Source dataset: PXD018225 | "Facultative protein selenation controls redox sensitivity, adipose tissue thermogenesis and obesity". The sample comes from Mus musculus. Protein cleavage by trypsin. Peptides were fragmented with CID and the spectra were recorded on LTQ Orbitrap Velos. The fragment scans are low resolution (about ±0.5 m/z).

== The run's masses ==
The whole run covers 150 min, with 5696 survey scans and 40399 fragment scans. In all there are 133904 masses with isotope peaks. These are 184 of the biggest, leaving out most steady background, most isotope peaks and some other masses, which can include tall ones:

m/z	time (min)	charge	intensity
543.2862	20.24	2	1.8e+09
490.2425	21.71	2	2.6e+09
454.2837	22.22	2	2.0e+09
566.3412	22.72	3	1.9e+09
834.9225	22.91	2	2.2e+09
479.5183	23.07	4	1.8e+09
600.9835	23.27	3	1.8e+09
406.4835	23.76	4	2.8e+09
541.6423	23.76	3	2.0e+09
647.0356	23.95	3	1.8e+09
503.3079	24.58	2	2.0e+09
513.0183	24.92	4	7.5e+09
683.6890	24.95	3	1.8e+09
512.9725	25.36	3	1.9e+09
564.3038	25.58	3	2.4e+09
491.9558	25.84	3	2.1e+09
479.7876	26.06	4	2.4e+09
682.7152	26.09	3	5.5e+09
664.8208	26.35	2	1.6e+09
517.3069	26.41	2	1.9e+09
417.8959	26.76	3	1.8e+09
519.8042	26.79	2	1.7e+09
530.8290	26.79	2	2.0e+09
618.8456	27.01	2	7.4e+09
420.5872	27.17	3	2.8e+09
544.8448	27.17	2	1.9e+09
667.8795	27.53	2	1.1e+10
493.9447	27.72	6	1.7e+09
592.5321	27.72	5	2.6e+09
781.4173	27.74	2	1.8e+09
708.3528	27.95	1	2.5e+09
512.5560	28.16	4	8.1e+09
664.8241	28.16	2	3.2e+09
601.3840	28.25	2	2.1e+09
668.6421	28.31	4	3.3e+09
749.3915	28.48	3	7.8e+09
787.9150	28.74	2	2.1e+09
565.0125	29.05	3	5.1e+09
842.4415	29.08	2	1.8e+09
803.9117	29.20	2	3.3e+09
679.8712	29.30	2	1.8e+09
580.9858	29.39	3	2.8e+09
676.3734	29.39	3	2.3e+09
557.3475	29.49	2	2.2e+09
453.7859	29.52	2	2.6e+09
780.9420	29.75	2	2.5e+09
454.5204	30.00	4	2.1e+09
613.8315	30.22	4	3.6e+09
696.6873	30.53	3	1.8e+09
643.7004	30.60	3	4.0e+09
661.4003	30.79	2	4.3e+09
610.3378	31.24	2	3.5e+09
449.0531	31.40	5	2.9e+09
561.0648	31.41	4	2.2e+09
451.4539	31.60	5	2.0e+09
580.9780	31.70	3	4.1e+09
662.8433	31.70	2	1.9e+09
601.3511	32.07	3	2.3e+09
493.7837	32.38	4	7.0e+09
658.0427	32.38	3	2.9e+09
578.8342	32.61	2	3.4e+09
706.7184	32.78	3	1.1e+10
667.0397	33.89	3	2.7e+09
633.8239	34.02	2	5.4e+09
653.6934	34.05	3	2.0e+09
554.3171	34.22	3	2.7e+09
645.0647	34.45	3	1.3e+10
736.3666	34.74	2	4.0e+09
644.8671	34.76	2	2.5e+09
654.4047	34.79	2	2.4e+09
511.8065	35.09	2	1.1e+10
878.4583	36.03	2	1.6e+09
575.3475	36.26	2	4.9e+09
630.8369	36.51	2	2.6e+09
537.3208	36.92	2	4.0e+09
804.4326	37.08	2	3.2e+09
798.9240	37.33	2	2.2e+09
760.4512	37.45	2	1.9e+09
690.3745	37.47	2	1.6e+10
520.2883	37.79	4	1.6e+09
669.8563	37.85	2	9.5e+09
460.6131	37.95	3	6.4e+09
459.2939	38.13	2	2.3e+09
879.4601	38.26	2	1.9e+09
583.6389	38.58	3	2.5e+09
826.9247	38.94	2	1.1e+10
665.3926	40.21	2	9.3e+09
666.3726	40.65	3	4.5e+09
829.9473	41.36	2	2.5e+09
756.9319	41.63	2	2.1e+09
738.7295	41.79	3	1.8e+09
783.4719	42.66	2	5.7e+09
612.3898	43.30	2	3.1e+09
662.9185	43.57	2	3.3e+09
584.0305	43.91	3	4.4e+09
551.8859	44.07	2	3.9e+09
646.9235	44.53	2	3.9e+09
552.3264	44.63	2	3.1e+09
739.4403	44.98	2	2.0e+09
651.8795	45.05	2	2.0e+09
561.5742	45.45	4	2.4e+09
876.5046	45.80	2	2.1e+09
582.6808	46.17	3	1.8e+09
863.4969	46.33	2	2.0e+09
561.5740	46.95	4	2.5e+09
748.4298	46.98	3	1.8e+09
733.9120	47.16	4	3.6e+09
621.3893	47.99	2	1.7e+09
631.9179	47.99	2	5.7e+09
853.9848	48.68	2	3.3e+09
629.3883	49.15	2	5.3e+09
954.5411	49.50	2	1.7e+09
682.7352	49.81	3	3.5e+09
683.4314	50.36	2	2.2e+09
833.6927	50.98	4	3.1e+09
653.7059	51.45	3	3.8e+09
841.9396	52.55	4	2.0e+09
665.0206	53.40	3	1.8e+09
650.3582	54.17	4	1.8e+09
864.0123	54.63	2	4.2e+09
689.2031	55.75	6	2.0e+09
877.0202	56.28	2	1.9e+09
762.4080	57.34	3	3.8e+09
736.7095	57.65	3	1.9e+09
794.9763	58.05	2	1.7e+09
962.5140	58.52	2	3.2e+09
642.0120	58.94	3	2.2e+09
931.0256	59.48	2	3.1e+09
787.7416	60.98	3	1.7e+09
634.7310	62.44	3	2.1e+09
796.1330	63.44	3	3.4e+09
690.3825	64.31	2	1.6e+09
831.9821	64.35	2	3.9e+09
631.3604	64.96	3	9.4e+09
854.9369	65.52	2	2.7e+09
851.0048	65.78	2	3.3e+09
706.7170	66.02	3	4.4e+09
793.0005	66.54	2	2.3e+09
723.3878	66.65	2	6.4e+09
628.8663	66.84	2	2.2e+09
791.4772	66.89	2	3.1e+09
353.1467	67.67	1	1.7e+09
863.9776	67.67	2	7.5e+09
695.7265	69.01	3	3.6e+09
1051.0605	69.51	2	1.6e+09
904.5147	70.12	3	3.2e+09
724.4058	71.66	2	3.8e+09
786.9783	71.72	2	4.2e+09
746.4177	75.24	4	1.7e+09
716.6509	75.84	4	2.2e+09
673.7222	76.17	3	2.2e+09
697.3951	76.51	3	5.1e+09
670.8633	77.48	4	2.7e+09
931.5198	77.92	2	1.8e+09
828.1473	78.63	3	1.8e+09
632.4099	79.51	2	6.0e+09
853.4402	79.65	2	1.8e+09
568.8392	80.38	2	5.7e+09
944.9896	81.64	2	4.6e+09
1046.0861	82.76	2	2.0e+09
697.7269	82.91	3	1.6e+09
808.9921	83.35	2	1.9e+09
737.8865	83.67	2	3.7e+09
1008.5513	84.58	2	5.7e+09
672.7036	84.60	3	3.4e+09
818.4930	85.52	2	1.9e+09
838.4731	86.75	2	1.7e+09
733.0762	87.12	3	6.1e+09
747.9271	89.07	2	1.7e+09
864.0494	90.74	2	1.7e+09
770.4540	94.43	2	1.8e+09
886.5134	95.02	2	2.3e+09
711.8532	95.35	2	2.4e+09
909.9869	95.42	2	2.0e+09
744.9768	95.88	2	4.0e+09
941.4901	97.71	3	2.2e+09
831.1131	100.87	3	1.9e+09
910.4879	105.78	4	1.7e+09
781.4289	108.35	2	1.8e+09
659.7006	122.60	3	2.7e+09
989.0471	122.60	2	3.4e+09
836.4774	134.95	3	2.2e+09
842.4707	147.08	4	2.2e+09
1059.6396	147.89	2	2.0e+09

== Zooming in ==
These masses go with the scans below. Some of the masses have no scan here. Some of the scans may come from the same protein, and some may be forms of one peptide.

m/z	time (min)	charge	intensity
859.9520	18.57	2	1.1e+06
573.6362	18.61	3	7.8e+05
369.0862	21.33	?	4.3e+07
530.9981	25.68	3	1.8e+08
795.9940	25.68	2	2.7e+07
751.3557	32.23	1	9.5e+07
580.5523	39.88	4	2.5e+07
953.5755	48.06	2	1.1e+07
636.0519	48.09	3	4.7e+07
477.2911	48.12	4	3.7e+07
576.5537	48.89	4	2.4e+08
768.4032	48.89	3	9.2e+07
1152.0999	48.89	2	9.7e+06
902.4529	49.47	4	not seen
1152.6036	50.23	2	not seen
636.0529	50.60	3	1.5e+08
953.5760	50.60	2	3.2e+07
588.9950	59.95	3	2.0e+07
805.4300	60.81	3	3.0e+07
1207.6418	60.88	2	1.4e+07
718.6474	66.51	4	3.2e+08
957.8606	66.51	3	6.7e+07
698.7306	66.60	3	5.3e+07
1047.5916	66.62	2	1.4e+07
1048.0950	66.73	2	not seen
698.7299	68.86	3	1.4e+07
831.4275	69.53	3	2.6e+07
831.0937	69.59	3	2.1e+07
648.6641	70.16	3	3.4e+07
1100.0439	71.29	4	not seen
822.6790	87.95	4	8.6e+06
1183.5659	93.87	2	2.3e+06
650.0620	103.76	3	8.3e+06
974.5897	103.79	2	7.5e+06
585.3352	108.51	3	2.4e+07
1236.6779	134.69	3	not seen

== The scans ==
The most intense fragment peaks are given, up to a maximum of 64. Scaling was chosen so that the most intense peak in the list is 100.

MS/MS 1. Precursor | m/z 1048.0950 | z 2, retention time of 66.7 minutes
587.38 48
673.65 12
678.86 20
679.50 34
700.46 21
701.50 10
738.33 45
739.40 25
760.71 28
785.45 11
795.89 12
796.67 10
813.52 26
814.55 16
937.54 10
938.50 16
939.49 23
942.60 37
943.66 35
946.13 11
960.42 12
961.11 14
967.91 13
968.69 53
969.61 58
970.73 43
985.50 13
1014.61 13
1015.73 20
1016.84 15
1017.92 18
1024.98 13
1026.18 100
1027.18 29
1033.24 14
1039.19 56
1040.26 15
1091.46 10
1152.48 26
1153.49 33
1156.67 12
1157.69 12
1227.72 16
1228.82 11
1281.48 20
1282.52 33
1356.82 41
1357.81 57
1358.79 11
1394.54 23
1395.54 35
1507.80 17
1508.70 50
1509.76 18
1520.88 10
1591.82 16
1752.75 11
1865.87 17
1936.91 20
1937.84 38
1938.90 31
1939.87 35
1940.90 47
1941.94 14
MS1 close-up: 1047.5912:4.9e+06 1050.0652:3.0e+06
Candidate peptides:
- [TMT6plex]-K[TMT6plex]LIELTAEYAC[Nethylmaleimide]TR at M+1 (almost certain, 99%)
Marked peaks: 587.38 = b1; 678.86 = b8++; 700.46 = b2; 701.50 = b2 isotope; 738.33 = y5; 739.40 = y5 isotope; 785.45 = a3; 795.89 = b10++; 813.52 = b3; 814.55 = b3 isotope; 938.50 = y7; 942.60 = b4; 1152.48 = y9; 1156.67 = b6; 1227.72 = b7; 1228.82 = b7 isotope; 1281.48 = y10; 1356.82 = b8; 1394.54 = y11; 1507.80 = y12

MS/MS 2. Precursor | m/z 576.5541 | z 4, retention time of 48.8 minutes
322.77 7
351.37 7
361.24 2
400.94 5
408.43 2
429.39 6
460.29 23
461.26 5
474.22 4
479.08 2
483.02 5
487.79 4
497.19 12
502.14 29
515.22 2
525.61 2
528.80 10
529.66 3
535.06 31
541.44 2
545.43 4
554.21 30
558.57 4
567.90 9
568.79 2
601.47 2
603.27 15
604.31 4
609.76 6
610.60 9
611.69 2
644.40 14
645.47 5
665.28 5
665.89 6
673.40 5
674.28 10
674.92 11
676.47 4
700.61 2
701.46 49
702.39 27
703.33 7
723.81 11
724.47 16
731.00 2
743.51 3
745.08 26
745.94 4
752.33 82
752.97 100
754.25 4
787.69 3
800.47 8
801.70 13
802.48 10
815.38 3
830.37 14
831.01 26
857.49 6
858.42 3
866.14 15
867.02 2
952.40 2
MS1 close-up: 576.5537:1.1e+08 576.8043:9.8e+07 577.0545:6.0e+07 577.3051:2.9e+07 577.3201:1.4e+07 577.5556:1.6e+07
Candidate peptides:
- [TMT6plex]-MVLAGVGVEHEHLVEC[Nethylmaleimide]AR (almost certain, 99%)
Marked peaks: 361.24 = b1; 460.29 = b2; 461.26 = b2 isotope; 474.22 = y3; 497.19 = b12+++; 502.14 = y12+++; 535.06 = y13+++ or b13+++; 545.43 = a3; 554.21 = y14+++; 567.90 = b14+++; 603.27 = y4; 604.31 = y4 isotope; 644.40 = b4; 645.47 = b4 isotope; 674.28 = y10++; 676.47 = b11++; 701.46 = b5; 723.81 = y11++; 745.08 = b12++; 752.33 = y12++; 800.47 = b6; 801.70 = b13++ or y13++; 815.38 = y6; 830.37 = y14++; 857.49 = b7; 858.42 = b7 isotope; 866.14 = y15++; 952.40 = y7

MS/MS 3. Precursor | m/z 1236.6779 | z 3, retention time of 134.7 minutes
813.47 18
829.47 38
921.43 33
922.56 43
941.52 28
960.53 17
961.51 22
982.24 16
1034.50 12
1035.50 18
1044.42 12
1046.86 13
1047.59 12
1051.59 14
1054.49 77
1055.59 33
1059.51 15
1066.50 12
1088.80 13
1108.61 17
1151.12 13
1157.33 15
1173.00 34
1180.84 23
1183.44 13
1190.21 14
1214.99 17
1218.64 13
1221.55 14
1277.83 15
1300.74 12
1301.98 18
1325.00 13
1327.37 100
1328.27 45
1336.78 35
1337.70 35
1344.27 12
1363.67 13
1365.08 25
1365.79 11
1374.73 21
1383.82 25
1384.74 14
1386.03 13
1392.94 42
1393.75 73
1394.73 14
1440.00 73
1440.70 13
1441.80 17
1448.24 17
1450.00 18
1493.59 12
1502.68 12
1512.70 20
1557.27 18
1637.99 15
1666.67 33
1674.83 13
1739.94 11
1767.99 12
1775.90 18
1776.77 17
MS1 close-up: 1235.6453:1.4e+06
Candidate peptides:
- [TMT6plex]-LQNVEQLPPDEIK[TMT6plex]ELC[Nethylmaleimide]QSVMPAGIDK[TMT6plex] at M+1 (almost certain, 98%)
Marked peaks: 813.47 = b5; 829.47 = y6; 941.52 = b6; 960.53 = y7; 982.24 = b13++; 1046.86 = b14++; 1051.59 = y14++; 1054.49 = b7; 1055.59 = b7 isotope; 1059.51 = y8; 1108.61 = y15++; 1173.00 = y16++; 1325.00 = b18++; 1327.37 = y19++; 1363.67 = b10; 1374.73 = b19++ or y20-H2O++; 1383.82 = y20++; 1440.00 = b20++; 1448.24 = y21++; 1502.68 = y11; 1512.70 = y22++; 1666.67 = b25++

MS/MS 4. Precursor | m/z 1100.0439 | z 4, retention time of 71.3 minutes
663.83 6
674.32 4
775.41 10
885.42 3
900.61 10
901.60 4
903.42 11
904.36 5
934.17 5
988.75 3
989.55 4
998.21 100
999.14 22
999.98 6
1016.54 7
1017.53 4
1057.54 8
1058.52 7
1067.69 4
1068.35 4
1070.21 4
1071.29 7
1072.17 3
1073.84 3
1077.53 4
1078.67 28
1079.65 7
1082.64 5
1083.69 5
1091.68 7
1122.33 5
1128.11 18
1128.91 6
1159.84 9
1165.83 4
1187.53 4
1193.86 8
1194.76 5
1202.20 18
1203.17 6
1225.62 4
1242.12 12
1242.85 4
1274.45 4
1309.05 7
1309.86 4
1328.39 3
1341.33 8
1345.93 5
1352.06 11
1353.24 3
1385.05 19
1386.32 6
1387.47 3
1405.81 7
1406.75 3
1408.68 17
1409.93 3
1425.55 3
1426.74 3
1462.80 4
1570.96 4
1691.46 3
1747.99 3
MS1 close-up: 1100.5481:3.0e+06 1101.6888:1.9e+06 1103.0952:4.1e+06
Candidate peptides:
- [TMT6plex]-ETPSC[Nethylmaleimide]PK[TMT6plex]PVQDTQPPES[Phospho]PVENSEQLLQTNSGAVAR (more likely than not, 65%)
- [TMT6plex]-ETPSC[Nethylmaleimide]PK[TMT6plex]PVQDTQPPESPVENS[Phospho]EQLLQTNSGAVAR (less likely, 10%)
- other (less likely, 25%)
The peaks do not settle the modification site.
Marked peaks, taking the likeliest candidate: 674.32 = y7; 775.41 = y8; 885.42 = y9-H2O; 903.42 = y9; 904.36 = y9 isotope; 998.21 = b13++; 1016.54 = y10; 1017.53 = y10 isotope; 1159.84 = b16++; 1202.20 = y22++; 1242.85 = b18-H3PO4++; 1341.33 = b19++; 1462.80 = b21++; 1691.46 = b25++

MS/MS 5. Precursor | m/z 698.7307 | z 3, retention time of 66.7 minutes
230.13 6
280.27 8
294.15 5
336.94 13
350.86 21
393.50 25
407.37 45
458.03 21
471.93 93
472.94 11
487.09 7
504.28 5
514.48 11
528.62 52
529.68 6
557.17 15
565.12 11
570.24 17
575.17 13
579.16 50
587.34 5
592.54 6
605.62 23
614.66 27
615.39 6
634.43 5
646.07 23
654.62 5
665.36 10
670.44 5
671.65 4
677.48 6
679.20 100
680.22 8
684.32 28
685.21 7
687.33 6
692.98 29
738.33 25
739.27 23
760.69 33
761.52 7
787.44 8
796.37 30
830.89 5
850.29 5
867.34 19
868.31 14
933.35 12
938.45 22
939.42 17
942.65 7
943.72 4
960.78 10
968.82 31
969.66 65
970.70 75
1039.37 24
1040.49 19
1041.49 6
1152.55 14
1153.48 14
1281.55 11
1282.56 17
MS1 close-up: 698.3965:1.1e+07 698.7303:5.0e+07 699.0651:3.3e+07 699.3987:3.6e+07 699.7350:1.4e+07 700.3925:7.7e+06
Candidate peptides:
- [TMT6plex]-K[TMT6plex]LIELTAEYAC[Nethylmaleimide]TR (almost certain, 99%)
Marked peaks: 294.15 = b1++; 350.86 = b2++; 407.37 = b3++; 471.93 = b4++; 487.09 = y3-NH3; 504.28 = y3; 528.62 = b5++; 557.17 = y4-H2O; 575.17 = y4; 579.16 = b6++; 587.34 = b1; 605.62 = b7-H2O++; 614.66 = b7++; 679.20 = b8++; 692.98 = prec-H2O+++; 738.33 = y5; 760.69 = b9++; 796.37 = b10++; 850.29 = y6-NH3; 867.34 = y6; 938.45 = y7; 939.42 = y7 isotope; 942.65 = b4; 943.72 = b4 isotope; 960.78 = b12++; 1039.37 = y8; 1040.49 = y8 isotope; 1152.55 = y9; 1281.55 = y10

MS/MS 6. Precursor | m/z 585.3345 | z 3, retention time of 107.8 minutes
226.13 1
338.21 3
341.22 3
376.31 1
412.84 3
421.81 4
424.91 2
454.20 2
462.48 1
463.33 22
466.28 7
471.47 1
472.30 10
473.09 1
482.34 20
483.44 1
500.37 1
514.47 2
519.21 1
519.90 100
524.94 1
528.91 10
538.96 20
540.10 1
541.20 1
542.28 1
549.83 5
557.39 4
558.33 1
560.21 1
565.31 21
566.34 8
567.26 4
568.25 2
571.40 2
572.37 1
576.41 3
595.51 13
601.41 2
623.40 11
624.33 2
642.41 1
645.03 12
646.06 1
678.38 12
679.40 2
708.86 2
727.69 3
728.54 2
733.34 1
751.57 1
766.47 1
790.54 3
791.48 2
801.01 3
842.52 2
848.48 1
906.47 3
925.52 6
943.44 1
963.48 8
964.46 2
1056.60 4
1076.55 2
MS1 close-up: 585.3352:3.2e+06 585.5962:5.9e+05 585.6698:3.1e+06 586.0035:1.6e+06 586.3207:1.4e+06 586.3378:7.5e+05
Candidate peptides:
- [TMT6plex]-VFFPQDLLVQYR (almost certain, 99%)
Marked peaks: 338.21 = y2; 466.28 = y3; 482.34 = b6++; 538.96 = b7++; 557.39 = y9-H2O++; 565.31 = y4; 595.51 = b8++; 623.40 = b3; 624.33 = b3 isotope; 645.03 = b9++; 678.38 = y5; 679.40 = y5 isotope; 790.54 = b11++; 906.47 = y7; 963.48 = b6; 964.46 = b6 isotope; 1076.55 = b7

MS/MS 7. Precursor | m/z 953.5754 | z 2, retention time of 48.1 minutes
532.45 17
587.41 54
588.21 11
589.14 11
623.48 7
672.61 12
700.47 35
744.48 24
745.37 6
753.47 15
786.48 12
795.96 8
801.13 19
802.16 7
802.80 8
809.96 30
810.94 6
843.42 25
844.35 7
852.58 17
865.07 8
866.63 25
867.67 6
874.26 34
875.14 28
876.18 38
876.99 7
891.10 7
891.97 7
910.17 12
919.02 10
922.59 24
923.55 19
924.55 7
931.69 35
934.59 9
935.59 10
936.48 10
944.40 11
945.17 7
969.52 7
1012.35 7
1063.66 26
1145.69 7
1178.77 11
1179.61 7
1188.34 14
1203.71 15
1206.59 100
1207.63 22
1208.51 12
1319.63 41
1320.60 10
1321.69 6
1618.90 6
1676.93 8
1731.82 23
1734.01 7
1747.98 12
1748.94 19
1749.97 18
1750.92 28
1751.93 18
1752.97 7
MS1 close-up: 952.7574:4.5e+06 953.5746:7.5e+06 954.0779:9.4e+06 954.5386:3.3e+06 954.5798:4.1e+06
Candidate peptides:
- [TMT6plex]-K[TMT6plex]LPHELC[Nethylmaleimide]TLIR (almost certain, 99%)
Marked peaks: 532.45 = b5++; 587.41 = b1; 588.21 = b1 isotope; 672.61 = a2; 700.47 = b2; 753.47 = b8++; 809.96 = b9++; 843.42 = y6; 844.35 = y6 isotope; 866.63 = b10++; 934.59 = b4; 944.40 = prec-H2O++; 1063.66 = b5; 1206.59 = y9; 1207.63 = y9 isotope; 1319.63 = y10; 1320.60 = y10 isotope; 1618.90 = b9

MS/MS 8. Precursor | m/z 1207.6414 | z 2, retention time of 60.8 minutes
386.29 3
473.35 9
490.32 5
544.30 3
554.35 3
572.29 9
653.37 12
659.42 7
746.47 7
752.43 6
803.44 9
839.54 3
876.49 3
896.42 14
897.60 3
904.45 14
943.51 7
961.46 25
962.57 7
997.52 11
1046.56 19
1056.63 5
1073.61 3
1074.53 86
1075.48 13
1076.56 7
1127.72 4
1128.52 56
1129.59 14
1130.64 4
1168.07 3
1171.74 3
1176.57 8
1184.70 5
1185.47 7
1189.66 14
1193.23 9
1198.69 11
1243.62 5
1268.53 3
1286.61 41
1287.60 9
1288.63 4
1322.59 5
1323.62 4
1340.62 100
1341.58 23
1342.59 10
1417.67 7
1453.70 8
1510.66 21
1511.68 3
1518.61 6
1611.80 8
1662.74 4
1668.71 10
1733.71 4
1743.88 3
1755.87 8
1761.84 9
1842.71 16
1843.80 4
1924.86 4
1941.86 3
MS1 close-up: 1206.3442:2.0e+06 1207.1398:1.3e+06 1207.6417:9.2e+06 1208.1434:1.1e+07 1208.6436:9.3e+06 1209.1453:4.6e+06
Candidate peptides:
- [TMT6plex]-GVSVSSGTGLPDMTGSVYNK[TMT6plex] (almost certain, 99%)
Marked peaks: 386.29 = b2; 473.35 = b3; 490.32 = y2; 544.30 = a4; 554.35 = b4-H2O; 572.29 = b4; 653.37 = y3; 659.42 = b5; 746.47 = b6; 752.43 = y4; 803.44 = b7; 839.54 = y5; 876.49 = a8; 896.42 = y6; 897.60 = y6 isotope; 904.45 = b8; 943.51 = b9-H2O; 961.46 = b9; 962.57 = b9 isotope; 997.52 = y7; 1046.56 = a10; 1056.63 = b10-H2O; 1074.53 = b10; 1075.48 = b10 isotope; 1128.52 = y8; 1129.59 = y8 isotope; 1171.74 = b11; 1198.69 = prec-H2O++; 1243.62 = y9; 1268.53 = b12-H2O; 1286.61 = b12; 1287.60 = b12 isotope; 1322.59 = y10-H2O; 1340.62 = y10; 1341.58 = y10 isotope; 1417.67 = b13; 1453.70 = y11; 1510.66 = y12; 1511.68 = y12 isotope; 1518.61 = b14; 1611.80 = y13; 1662.74 = b16; 1668.71 = y14; 1743.88 = b17-H2O; 1755.87 = y15; 1761.84 = b17; 1842.71 = y16; 1843.80 = y16 isotope; 1941.86 = y17

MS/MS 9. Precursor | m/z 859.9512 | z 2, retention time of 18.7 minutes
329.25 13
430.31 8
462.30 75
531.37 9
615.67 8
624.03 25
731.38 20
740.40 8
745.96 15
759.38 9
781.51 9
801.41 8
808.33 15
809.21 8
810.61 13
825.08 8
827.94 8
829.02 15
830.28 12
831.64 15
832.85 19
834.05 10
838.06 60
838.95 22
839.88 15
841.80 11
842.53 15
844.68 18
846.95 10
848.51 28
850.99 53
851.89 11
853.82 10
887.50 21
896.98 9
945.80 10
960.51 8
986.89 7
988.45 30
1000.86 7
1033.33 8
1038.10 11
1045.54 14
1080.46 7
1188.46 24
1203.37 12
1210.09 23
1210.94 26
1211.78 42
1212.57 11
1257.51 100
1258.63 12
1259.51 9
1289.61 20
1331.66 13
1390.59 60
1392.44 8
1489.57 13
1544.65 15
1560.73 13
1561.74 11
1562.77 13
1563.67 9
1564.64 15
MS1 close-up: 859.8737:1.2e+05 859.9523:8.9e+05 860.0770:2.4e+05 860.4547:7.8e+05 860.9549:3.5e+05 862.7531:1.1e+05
Candidate peptides:
- [TMT6plex]-VTTGGNQTGPN[Deamidated]SSIR (almost certain, 99%)
Marked peaks: 329.25 = b1; 430.31 = b2; 462.30 = y4; 531.37 = b3; 731.38 = y7; 759.38 = b6; 850.99 = prec-H2O++; 887.50 = b7; 960.51 = y9; 988.45 = b8; 1045.54 = b9; 1188.46 = y12; 1257.51 = b11; 1258.63 = b11 isotope; 1289.61 = y13; 1390.59 = y14; 1544.65 = b14

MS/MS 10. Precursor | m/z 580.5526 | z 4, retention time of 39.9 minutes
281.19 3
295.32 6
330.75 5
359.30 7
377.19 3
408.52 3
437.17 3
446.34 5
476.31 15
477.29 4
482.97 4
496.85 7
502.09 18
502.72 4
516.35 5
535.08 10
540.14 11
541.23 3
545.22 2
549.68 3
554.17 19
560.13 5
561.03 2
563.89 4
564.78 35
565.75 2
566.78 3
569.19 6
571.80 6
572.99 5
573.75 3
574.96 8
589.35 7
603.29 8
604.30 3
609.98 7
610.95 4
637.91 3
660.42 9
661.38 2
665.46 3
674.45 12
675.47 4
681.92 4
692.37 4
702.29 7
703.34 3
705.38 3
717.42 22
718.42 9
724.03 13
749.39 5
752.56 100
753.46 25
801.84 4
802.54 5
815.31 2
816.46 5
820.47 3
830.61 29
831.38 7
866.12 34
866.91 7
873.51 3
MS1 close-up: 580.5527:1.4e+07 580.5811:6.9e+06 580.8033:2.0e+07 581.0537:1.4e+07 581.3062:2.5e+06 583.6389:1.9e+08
Relative to scan 2, this peptide measures about 15.99 Da heavier. Recurring here: that scan's y4, y10++, y11++, y12++, y12+++, y14++, y14+++ and y15++. Shifted by that mass: that scan's b1 to 377.19, b2 to 476.31, b4 to 660.42, b5 to 717.42, b6 to 816.46.
Candidate peptides:
- [TMT6plex]-M[Oxidation]VLAGVGVEHEHLVEC[Nethylmaleimide]AR (almost certain, 99%)
Marked peaks: 377.19 = b1; 476.31 = b2; 477.29 = b2 isotope; 502.09 = y12+++; 535.08 = y13+++; 540.14 = b13+++; 554.17 = y14+++; 589.35 = b3; 603.29 = y4; 604.30 = y4 isotope; 660.42 = b4; 661.38 = b4 isotope; 674.45 = y10++; 702.29 = y5; 703.34 = y5 isotope; 717.42 = b5; 718.42 = b5 isotope; 724.03 = y11++; 752.56 = y12++; 816.46 = b6; 830.61 = y14++; 866.12 = y15++; 873.51 = b7

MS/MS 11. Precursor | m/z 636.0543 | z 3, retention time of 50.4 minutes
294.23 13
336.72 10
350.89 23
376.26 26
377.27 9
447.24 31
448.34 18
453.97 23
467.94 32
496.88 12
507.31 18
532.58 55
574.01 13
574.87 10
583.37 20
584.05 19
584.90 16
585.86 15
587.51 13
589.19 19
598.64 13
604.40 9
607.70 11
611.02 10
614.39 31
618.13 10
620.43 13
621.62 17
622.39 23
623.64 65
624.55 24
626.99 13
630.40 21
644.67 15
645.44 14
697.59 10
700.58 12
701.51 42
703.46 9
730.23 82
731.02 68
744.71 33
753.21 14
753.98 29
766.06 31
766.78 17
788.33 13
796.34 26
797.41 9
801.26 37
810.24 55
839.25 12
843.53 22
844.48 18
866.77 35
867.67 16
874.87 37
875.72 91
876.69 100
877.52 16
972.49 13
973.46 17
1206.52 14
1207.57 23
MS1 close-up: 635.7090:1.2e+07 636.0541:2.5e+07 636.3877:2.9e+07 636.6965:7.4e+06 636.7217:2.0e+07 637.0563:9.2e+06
Same neutral mass as scan 7, at another charge, but 2 min later. The peaks in common include that scan's b1, b2, b5++, b9++, b10++, y6 and y9.
Candidate peptides:
- [TMT6plex]-K[TMT6plex]LPHELC[Nethylmaleimide]TLIR (almost certain, 99%)
Marked peaks: 294.23 = b1++; 350.89 = b2++; 467.94 = b4++; 532.58 = b5++; 587.51 = b1; 589.19 = b6++; 630.40 = prec-H2O+++; 700.58 = b2; 730.23 = y5; 810.24 = b9++; 843.53 = y6; 866.77 = b10++; 972.49 = y7; 1206.52 = y9

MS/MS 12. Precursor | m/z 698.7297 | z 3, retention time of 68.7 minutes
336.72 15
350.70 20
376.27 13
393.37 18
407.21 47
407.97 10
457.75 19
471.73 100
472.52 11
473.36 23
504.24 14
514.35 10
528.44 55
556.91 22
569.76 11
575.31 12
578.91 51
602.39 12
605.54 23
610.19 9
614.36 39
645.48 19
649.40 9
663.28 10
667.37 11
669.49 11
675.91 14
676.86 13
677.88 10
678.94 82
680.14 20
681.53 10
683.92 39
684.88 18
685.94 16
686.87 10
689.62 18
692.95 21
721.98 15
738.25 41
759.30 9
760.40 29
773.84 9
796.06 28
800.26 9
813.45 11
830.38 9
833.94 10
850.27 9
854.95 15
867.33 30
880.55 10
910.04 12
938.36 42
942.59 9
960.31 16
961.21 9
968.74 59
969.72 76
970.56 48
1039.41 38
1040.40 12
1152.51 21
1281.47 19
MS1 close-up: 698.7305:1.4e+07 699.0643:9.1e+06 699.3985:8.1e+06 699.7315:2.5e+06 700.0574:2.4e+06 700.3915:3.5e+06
Same precursor as scan 5, but 2 min later. Shared peaks include that scan's y3, y4, y5, y6, y7, y8, y9 and y10.
Candidate peptides:
- [TMT6plex]-K[TMT6plex]LIELTAEYAC[Nethylmaleimide]TR (almost certain, 99%)
Marked peaks: 350.70 = b2++; 407.21 = b3++; 471.73 = b4++; 504.24 = y3; 528.44 = b5++; 575.31 = y4; 578.91 = b6++; 605.54 = b7-H2O++; 614.36 = b7++; 678.94 = b8++; 692.95 = prec-H2O+++; 738.25 = y5; 760.40 = b9++; 796.06 = b10++; 850.27 = y6-NH3; 867.33 = y6; 910.04 = b11++; 938.36 = y7; 942.59 = b4; 1039.41 = y8; 1040.40 = y8 isotope; 1152.51 = y9; 1281.47 = y10

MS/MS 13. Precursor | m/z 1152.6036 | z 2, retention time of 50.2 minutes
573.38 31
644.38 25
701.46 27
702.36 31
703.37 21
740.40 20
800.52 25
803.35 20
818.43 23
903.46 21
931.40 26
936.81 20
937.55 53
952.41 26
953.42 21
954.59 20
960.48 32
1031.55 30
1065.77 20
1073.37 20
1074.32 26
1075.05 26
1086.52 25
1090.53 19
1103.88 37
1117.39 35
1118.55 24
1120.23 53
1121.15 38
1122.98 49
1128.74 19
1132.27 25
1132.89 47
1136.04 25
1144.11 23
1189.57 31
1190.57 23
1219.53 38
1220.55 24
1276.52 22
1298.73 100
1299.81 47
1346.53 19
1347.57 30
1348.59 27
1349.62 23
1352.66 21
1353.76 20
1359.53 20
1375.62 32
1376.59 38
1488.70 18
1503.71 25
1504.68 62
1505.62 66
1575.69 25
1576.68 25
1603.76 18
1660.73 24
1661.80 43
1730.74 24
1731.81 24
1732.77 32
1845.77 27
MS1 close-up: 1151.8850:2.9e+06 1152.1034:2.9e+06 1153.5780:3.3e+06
Candidate peptides:
- [TMT6plex]-MVLAGVGVEHEHLVEC[Nethylmaleimide]AR at M+1 (about even, 55%)
- other (about even, 45%)
Marked peaks: 573.38 = b3; 644.38 = b4; 701.46 = b5; 702.36 = y5; 800.52 = b6; 952.41 = y7; 1347.57 = y10; 1348.59 = y10 isotope; 1488.70 = b12; 1503.71 = y12; 1730.74 = y15; 1731.81 = y15 isotope

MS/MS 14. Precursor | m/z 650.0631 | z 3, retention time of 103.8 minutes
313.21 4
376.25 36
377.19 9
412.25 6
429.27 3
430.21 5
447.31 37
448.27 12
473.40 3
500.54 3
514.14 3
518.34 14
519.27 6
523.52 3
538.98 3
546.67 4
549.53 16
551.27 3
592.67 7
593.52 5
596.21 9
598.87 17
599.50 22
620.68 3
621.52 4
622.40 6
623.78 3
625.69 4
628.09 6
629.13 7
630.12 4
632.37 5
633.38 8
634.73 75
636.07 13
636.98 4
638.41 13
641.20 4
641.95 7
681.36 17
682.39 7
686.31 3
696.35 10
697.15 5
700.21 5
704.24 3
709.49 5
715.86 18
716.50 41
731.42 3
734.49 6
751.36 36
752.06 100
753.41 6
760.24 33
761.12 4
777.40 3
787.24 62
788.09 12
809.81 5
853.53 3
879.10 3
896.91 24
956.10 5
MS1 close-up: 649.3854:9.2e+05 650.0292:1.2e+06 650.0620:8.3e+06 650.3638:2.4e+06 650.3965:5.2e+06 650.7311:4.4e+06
Candidate peptides:
- [TMT6plex]-NVSLGNVLAVAYAAK[TMT6plex] (almost certain, 99%)
Marked peaks: 376.25 = y1; 377.19 = y1 isotope; 429.27 = y2-H2O; 447.31 = y2; 448.27 = y2 isotope; 518.34 = y3; 519.27 = y3 isotope; 549.53 = b9++; 598.87 = b10++; 634.73 = b11++; 681.36 = y4; 715.86 = b12++; 751.36 = b13++; 753.41 = y13++; 787.24 = b14++

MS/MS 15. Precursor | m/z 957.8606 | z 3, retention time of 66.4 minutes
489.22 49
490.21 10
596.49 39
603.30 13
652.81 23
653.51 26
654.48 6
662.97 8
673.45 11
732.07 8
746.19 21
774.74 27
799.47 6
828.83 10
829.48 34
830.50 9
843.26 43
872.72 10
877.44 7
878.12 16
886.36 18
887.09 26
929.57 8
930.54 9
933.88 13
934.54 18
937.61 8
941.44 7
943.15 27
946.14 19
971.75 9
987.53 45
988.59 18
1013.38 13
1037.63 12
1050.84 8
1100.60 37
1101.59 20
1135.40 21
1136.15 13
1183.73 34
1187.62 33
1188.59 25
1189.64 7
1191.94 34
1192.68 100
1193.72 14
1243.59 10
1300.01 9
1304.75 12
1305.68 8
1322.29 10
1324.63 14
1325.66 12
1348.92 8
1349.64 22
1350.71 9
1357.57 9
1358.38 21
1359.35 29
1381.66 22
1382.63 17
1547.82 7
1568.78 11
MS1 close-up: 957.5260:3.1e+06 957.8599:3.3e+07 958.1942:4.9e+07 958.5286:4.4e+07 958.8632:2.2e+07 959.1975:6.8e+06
Candidate peptides:
- [TMT6plex]-ARSGDNPVYIWGHSLGTGVATNLVR at M+2 (highly likely, 85%)
- other (less likely, 15%)
Marked peaks: 662.97 = y13++; 673.45 = y6; 829.48 = y8; 830.50 = y8 isotope; 930.54 = y9; 987.53 = y10; 988.59 = y10 isotope; 1100.60 = y11; 1101.59 = y11 isotope; 1135.40 = y21++; 1187.62 = y12; 1188.59 = y12 isotope; 1324.63 = y13; 1325.66 = y13 isotope; 1381.66 = y14; 1382.63 = y14 isotope

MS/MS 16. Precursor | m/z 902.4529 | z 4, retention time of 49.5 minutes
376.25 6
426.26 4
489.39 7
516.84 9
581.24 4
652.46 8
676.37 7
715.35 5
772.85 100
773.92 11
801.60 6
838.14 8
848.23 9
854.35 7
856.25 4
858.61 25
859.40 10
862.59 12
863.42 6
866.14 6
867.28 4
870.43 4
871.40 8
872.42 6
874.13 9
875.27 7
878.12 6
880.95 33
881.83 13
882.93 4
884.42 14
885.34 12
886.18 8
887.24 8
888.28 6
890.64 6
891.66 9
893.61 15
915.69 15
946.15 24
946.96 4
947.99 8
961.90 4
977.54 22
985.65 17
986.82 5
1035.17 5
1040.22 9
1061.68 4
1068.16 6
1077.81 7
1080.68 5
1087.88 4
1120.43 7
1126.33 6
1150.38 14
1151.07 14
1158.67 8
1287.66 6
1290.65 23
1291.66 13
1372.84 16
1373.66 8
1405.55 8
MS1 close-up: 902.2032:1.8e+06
Candidate peptides:
- [TMT6plex]-DTNK[TMT6plex]DEEEC[Nethylmaleimide]NEPRGDPEMAPLYLK[TMT6plex] at M+1 (almost certain, 98%)
Marked peaks: 376.25 = y1; 489.39 = y2; 516.84 = b5++; 652.46 = y3; 772.85 = y17+++ or b15+++; 848.23 = b17+++; 858.61 = y13++; 862.59 = y5; 863.42 = y5 isotope; 880.95 = b10++; 915.69 = b19+++ or y6-H2O; 946.15 = b11++; 985.65 = b12-H2O++ or b21+++; 1287.66 = y19++; 1290.65 = y9 or b7; 1372.84 = b19++

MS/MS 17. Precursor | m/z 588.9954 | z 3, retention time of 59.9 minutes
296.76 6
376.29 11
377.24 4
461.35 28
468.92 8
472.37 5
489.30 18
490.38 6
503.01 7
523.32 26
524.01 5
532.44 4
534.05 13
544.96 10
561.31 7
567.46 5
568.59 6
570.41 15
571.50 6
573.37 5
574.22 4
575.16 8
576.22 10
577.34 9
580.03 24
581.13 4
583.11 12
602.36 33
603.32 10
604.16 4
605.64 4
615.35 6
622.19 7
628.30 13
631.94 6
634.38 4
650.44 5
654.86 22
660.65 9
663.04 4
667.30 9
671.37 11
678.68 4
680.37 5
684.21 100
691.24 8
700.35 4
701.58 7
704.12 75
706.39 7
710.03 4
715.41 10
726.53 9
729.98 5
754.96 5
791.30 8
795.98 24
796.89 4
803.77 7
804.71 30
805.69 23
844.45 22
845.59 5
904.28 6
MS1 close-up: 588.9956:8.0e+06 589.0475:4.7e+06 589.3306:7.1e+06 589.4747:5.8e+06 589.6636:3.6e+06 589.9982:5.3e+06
Candidate peptides:
- [TMT6plex]-QMLLELSENFRR (highly likely, 85%)
- other (less likely, 15%)
Marked peaks: 489.30 = b2; 490.38 = b2 isotope; 583.11 = prec-H2O+++; 602.36 = b3; 603.32 = b3 isotope; 704.12 = y11++; 715.41 = b4; 795.98 = b11++; 844.45 = b5; 845.59 = b5 isotope

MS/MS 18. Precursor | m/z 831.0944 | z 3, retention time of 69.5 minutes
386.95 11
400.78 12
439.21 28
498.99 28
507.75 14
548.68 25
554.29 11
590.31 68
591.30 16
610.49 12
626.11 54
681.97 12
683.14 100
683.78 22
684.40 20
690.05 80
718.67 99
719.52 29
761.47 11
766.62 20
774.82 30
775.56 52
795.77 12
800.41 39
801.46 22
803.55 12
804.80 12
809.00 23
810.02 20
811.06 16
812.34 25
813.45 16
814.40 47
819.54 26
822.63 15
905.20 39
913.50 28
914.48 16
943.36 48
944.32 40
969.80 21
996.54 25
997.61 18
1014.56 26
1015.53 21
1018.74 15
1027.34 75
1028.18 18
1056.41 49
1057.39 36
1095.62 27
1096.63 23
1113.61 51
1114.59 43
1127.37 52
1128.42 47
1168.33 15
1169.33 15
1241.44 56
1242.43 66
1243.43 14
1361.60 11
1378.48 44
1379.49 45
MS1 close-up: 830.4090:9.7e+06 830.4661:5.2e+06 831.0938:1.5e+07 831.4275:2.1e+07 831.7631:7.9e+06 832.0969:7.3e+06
Candidate peptides:
- [TMT6plex]-TMQPLLTVHNALMEEDTYR (almost certain, 99%)
Marked peaks: 439.21 = y3; 554.29 = y4; 590.31 = b3; 591.30 = b3 isotope; 626.11 = b9++; 683.14 = y5 or b10++; 690.05 = y11++; 718.67 = b11++; 774.82 = b12++; 800.41 = b5; 801.46 = b5 isotope; 812.34 = y6; 813.45 = y6 isotope; 905.20 = b14++; 913.50 = b6; 914.48 = b6 isotope; 943.36 = y7; 969.80 = b15++; 996.54 = b7-H2O; 997.61 = b7-H2O isotope; 1014.56 = b7; 1027.34 = b16++; 1056.41 = y8; 1057.39 = y8 isotope; 1095.62 = b8-H2O; 1096.63 = b8-H2O isotope; 1113.61 = b8; 1114.59 = b8 isotope; 1127.37 = y9; 1128.42 = y9 isotope; 1241.44 = y10; 1378.48 = y11; 1379.49 = y11 isotope

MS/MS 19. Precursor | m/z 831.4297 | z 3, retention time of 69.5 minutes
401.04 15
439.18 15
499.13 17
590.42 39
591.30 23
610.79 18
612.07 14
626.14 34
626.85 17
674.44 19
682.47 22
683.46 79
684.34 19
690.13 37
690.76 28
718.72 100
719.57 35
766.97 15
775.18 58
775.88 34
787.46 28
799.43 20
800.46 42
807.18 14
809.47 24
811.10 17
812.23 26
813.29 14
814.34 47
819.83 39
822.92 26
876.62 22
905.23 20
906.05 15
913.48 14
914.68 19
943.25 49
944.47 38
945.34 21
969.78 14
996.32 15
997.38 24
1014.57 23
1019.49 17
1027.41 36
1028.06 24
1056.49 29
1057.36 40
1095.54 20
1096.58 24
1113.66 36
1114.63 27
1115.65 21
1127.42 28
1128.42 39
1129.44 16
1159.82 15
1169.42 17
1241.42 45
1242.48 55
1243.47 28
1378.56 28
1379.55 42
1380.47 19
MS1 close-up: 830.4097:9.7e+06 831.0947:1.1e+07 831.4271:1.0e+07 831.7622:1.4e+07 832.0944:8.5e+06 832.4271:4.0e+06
Candidate peptides:
- [TMT6plex]-TMQPLLTVHNALMEEDTYR at M+1 (highly likely, 95%)
- [TMT6plex]-TMQPLLTVHN[Deamidated]ALMEEDTYR (less likely, 5%)
Deamidation and a 13C precursor both add about 1 Da.
Marked peaks, taking the likeliest candidate: 439.18 = y3; 590.42 = b3; 626.14 = b9++; 690.13 = y11++; 718.72 = b11++; 775.18 = b12++; 800.46 = b5; 812.23 = y6; 813.29 = y6 isotope; 905.23 = b14++; 913.48 = b6; 943.25 = y7; 969.78 = b15++; 1014.57 = b7; 1027.41 = b16++; 1056.49 = y8; 1096.58 = b8-NH3; 1113.66 = b8; 1114.63 = b8 isotope; 1127.42 = y9; 1241.42 = y10; 1378.56 = y11

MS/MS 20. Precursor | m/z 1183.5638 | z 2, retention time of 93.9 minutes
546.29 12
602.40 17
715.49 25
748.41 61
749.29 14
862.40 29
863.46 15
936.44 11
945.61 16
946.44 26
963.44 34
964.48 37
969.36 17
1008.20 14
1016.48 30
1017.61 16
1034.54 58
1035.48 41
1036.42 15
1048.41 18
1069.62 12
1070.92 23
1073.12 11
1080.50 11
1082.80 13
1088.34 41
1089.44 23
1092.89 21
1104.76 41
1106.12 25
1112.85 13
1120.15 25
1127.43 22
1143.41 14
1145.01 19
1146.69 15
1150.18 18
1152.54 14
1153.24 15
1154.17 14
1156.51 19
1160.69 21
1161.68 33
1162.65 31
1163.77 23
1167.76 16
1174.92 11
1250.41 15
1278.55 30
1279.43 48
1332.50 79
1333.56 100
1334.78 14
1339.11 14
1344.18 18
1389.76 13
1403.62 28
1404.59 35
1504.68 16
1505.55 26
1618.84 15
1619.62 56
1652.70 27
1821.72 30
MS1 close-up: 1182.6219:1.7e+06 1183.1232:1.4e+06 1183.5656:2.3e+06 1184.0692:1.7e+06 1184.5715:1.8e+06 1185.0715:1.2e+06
Candidate peptides:
- [TMT6plex]-SC[Nethylmaleimide]GLFTAPFPQDSDELER (almost certain, 99%)
Marked peaks: 546.29 = y4; 602.40 = b3; 715.49 = b4; 748.41 = y6; 749.29 = y6 isotope; 862.40 = b5; 945.61 = b6-H2O; 963.44 = b6; 1016.48 = b7-H2O; 1017.61 = b7-H2O isotope; 1034.54 = b7; 1035.48 = b7 isotope; 1088.34 = y9; 1089.44 = y9 isotope; 1278.55 = b9; 1332.50 = y11; 1403.62 = y12; 1504.68 = y13; 1618.84 = b12; 1821.72 = y16

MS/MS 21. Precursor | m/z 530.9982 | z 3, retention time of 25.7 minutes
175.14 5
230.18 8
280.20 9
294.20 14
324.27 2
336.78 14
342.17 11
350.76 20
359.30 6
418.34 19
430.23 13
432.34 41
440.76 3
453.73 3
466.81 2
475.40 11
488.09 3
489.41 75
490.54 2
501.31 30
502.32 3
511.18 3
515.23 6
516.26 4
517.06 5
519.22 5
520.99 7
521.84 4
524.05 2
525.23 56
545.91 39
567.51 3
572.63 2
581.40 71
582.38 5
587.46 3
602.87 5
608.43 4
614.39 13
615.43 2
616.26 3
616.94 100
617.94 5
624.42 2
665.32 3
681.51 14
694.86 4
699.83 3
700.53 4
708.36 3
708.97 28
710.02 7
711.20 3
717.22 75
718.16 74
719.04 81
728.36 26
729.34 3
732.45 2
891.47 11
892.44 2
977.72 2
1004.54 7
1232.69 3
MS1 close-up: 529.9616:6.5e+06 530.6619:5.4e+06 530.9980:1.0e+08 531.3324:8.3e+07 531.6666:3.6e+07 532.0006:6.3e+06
Candidate peptides:
- [TMT6plex]-K[TMT6plex]LYNIAAPSR (almost certain, 99%)
Marked peaks: 175.14 = y1; 294.20 = b1++; 342.17 = y3-NH3; 350.76 = b2++; 359.30 = y3; 430.23 = y4; 432.34 = b3++; 489.41 = b4++; 501.31 = y5; 502.32 = y5 isotope; 525.23 = prec-H2O+++; 545.91 = b5++; 581.40 = b6++; 587.46 = b1; 614.39 = y6; 615.43 = y6 isotope; 616.94 = b7++; 700.53 = b2; 708.97 = b9++; 728.36 = y7; 729.34 = y7 isotope; 891.47 = y8; 892.44 = y8 isotope; 977.72 = b4; 1004.54 = y9; 1232.69 = b7

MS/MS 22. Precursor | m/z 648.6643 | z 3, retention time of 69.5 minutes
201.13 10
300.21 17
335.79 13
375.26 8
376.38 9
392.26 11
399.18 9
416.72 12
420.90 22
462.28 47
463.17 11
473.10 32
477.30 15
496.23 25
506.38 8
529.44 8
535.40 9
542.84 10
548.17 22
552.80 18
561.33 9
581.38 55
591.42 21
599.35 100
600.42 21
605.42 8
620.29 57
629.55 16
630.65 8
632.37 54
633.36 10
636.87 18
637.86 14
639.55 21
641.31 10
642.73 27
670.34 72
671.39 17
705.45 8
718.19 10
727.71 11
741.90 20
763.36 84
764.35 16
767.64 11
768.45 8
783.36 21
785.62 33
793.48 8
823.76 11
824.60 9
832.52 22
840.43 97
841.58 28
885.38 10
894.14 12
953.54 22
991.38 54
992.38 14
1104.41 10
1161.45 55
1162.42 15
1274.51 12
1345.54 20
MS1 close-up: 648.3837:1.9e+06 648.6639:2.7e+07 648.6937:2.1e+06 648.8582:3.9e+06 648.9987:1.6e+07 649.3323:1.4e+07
Candidate peptides:
- [TMT6plex]-EMAAMC[Nethylmaleimide]LGLAHSLSR (almost certain, 99%)
Marked peaks: 300.21 = y5++; 335.79 = y6++; 375.26 = y3; 392.26 = y7++; 420.90 = y8++; 462.28 = y4; 463.17 = y4 isotope; 477.30 = y9++; 529.44 = y14+++; 552.80 = b7++; 561.33 = b3; 581.38 = b8++; 591.42 = y10++; 599.35 = y5; 600.42 = y5 isotope; 632.37 = b4; 633.36 = b4 isotope; 642.73 = prec-H2O+++; 670.34 = y6; 671.39 = y6 isotope; 727.71 = y13++; 741.90 = b11++; 763.36 = b5; 764.35 = b5 isotope; 783.36 = y7; 785.62 = b12++; 793.48 = y14++; 840.43 = y8; 841.58 = y8 isotope; 885.38 = b14++; 953.54 = y9; 991.38 = b6; 992.38 = b6 isotope; 1104.41 = b7; 1161.45 = b8; 1162.42 = b8 isotope; 1274.51 = b9; 1345.54 = b10

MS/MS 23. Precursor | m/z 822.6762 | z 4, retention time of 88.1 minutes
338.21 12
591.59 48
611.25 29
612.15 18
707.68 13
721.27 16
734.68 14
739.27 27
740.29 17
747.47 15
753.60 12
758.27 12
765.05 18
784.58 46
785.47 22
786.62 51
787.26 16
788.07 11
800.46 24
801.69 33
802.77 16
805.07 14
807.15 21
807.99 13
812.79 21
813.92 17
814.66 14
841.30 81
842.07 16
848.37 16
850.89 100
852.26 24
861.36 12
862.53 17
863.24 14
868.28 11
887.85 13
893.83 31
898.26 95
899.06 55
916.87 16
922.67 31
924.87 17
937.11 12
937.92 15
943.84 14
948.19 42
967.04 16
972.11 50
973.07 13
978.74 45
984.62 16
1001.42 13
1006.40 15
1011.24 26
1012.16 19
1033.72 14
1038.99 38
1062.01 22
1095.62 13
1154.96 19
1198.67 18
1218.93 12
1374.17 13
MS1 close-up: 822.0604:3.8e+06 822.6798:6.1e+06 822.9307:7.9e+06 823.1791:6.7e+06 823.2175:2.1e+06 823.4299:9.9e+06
Candidate peptides:
- [TMT6plex]-GAFNFDK[TMT6plex]ETVINPETGEQIQSWYR (almost certain, 99%)
Marked peaks: 338.21 = y2; 611.25 = y4; 721.27 = y5-H2O; 739.27 = y5; 740.29 = y5 isotope; 747.47 = y12++; 784.58 = b10++; 841.30 = b11++ or y19+++; 852.26 = y6; 861.36 = y14++; 898.26 = b12++; 1001.42 = y23+++; 1011.24 = b14++; 1062.01 = b15++; 1154.96 = b17++; 1218.93 = b18++

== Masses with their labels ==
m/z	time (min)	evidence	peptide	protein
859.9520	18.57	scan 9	[TMT6plex]-VTTGGNQTGPN[Deamidated]SSIR	Mavs
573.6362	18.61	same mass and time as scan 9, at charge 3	[TMT6plex]-VTTGGNQTGPN[Deamidated]SSIR	Mavs
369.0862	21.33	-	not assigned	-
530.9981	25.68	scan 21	[TMT6plex]-K[TMT6plex]LYNIAAPSR	Abhd12
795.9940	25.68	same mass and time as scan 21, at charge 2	[TMT6plex]-K[TMT6plex]LYNIAAPSR	Abhd12
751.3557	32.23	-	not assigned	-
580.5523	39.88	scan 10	[TMT6plex]-M[Oxidation]VLAGVGVEHEHLVEC[Nethylmaleimide]AR	Pmpca
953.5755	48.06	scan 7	[TMT6plex]-K[TMT6plex]LPHELC[Nethylmaleimide]TLIR	Pmpca
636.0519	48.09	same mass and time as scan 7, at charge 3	[TMT6plex]-K[TMT6plex]LPHELC[Nethylmaleimide]TLIR	Pmpca
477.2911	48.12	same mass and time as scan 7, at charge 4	[TMT6plex]-K[TMT6plex]LPHELC[Nethylmaleimide]TLIR	Pmpca
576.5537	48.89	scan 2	[TMT6plex]-MVLAGVGVEHEHLVEC[Nethylmaleimide]AR	Pmpca
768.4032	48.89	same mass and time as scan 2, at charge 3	[TMT6plex]-MVLAGVGVEHEHLVEC[Nethylmaleimide]AR	Pmpca
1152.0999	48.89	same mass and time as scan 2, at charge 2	[TMT6plex]-MVLAGVGVEHEHLVEC[Nethylmaleimide]AR	Pmpca
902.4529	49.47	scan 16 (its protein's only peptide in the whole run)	[TMT6plex]-DTNK[TMT6plex]DEEEC[Nethylmaleimide]NEPRGDPEMAPLYLK[TMT6plex] at M+1	Hectd1 (rests on one peptide)
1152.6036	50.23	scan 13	[TMT6plex]-MVLAGVGVEHEHLVEC[Nethylmaleimide]AR at M+1 (uncertain)	Pmpca, if the peptide is right
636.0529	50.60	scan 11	[TMT6plex]-K[TMT6plex]LPHELC[Nethylmaleimide]TLIR	Pmpca
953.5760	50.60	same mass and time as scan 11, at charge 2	[TMT6plex]-K[TMT6plex]LPHELC[Nethylmaleimide]TLIR	Pmpca
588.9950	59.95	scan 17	[TMT6plex]-QMLLELSENFRR	St3gal1
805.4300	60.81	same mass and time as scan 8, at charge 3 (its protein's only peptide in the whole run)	[TMT6plex]-GVSVSSGTGLPDMTGSVYNK[TMT6plex]	Ubap2 (rests on one peptide)
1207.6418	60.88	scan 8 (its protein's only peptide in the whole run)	[TMT6plex]-GVSVSSGTGLPDMTGSVYNK[TMT6plex]	Ubap2 (rests on one peptide)
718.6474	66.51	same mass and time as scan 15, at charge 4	[TMT6plex]-ARSGDNPVYIWGHSLGTGVATNLVR at M+2	Abhd12
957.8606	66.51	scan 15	[TMT6plex]-ARSGDNPVYIWGHSLGTGVATNLVR at M+2	Abhd12
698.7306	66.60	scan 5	[TMT6plex]-K[TMT6plex]LIELTAEYAC[Nethylmaleimide]TR	Acad9
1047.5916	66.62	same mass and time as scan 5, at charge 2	[TMT6plex]-K[TMT6plex]LIELTAEYAC[Nethylmaleimide]TR	Acad9
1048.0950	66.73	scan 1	[TMT6plex]-K[TMT6plex]LIELTAEYAC[Nethylmaleimide]TR at M+1	Acad9
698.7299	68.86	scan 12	[TMT6plex]-K[TMT6plex]LIELTAEYAC[Nethylmaleimide]TR	Acad9
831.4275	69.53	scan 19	[TMT6plex]-TMQPLLTVHNALMEEDTYR at M+1	St3gal1
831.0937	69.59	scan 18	[TMT6plex]-TMQPLLTVHNALMEEDTYR	St3gal1
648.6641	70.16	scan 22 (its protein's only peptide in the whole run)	[TMT6plex]-EMAAMC[Nethylmaleimide]LGLAHSLSR	Nop58 (rests on one peptide)
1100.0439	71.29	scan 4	[TMT6plex]-ETPSC[Nethylmaleimide]PK[TMT6plex]PVQDTQPPES[Phospho]PVENSEQLLQTNSGAVAR (uncertain)	Mavs, if the peptide is right
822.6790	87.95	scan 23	[TMT6plex]-GAFNFDK[TMT6plex]ETVINPETGEQIQSWYR	Dpp3
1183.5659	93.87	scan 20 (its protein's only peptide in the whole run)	[TMT6plex]-SC[Nethylmaleimide]GLFTAPFPQDSDELER	Hectd1 (rests on one peptide)
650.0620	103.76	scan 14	[TMT6plex]-NVSLGNVLAVAYAAK[TMT6plex]	Dpp3
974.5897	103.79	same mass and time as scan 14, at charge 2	[TMT6plex]-NVSLGNVLAVAYAAK[TMT6plex]	Dpp3
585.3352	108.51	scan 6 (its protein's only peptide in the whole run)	[TMT6plex]-VFFPQDLLVQYR	Tefm (rests on one peptide)
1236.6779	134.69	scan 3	[TMT6plex]-LQNVEQLPPDEIK[TMT6plex]ELC[Nethylmaleimide]QSVMPAGIDK[TMT6plex] at M+1	Nup205

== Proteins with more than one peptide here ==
- Scans 2, 7, 10 and 11: 2 peptides of Mitochondrial-processing peptidase subunit alpha (Pmpca, Q9DC61). These scans cover residues 250-267 and 459-469 of its 524 residues. Scan 13 may belong here too.
- Scans 14 and 23: 2 peptides of Dipeptidyl peptidase 3 (Dpp3, Q99KK7). These scans cover residues 406-420 and 467-490 of its 738 residues.
- Scans 15 and 21: 2 peptides of Lysophosphatidylserine lipase ABHD12 (Abhd12, Q99LR1). These scans cover residues 233-257 and 343-352 of its 398 residues.
- Scans 16 and 20: 2 peptides of E3 ubiquitin-protein ligase HECTD1 (Hectd1, Q69ZR2). These scans cover residues 500-523 and 2228-2245 of its 2618 residues.
- Scans 17, 18 and 19: 2 peptides of CMP-N-acetylneuraminate-beta-galactosamide-alpha-2,3-sialyltransferase 1 (St3gal1, P54751). These scans cover residues 38-49 and 78-96 of its 337 residues.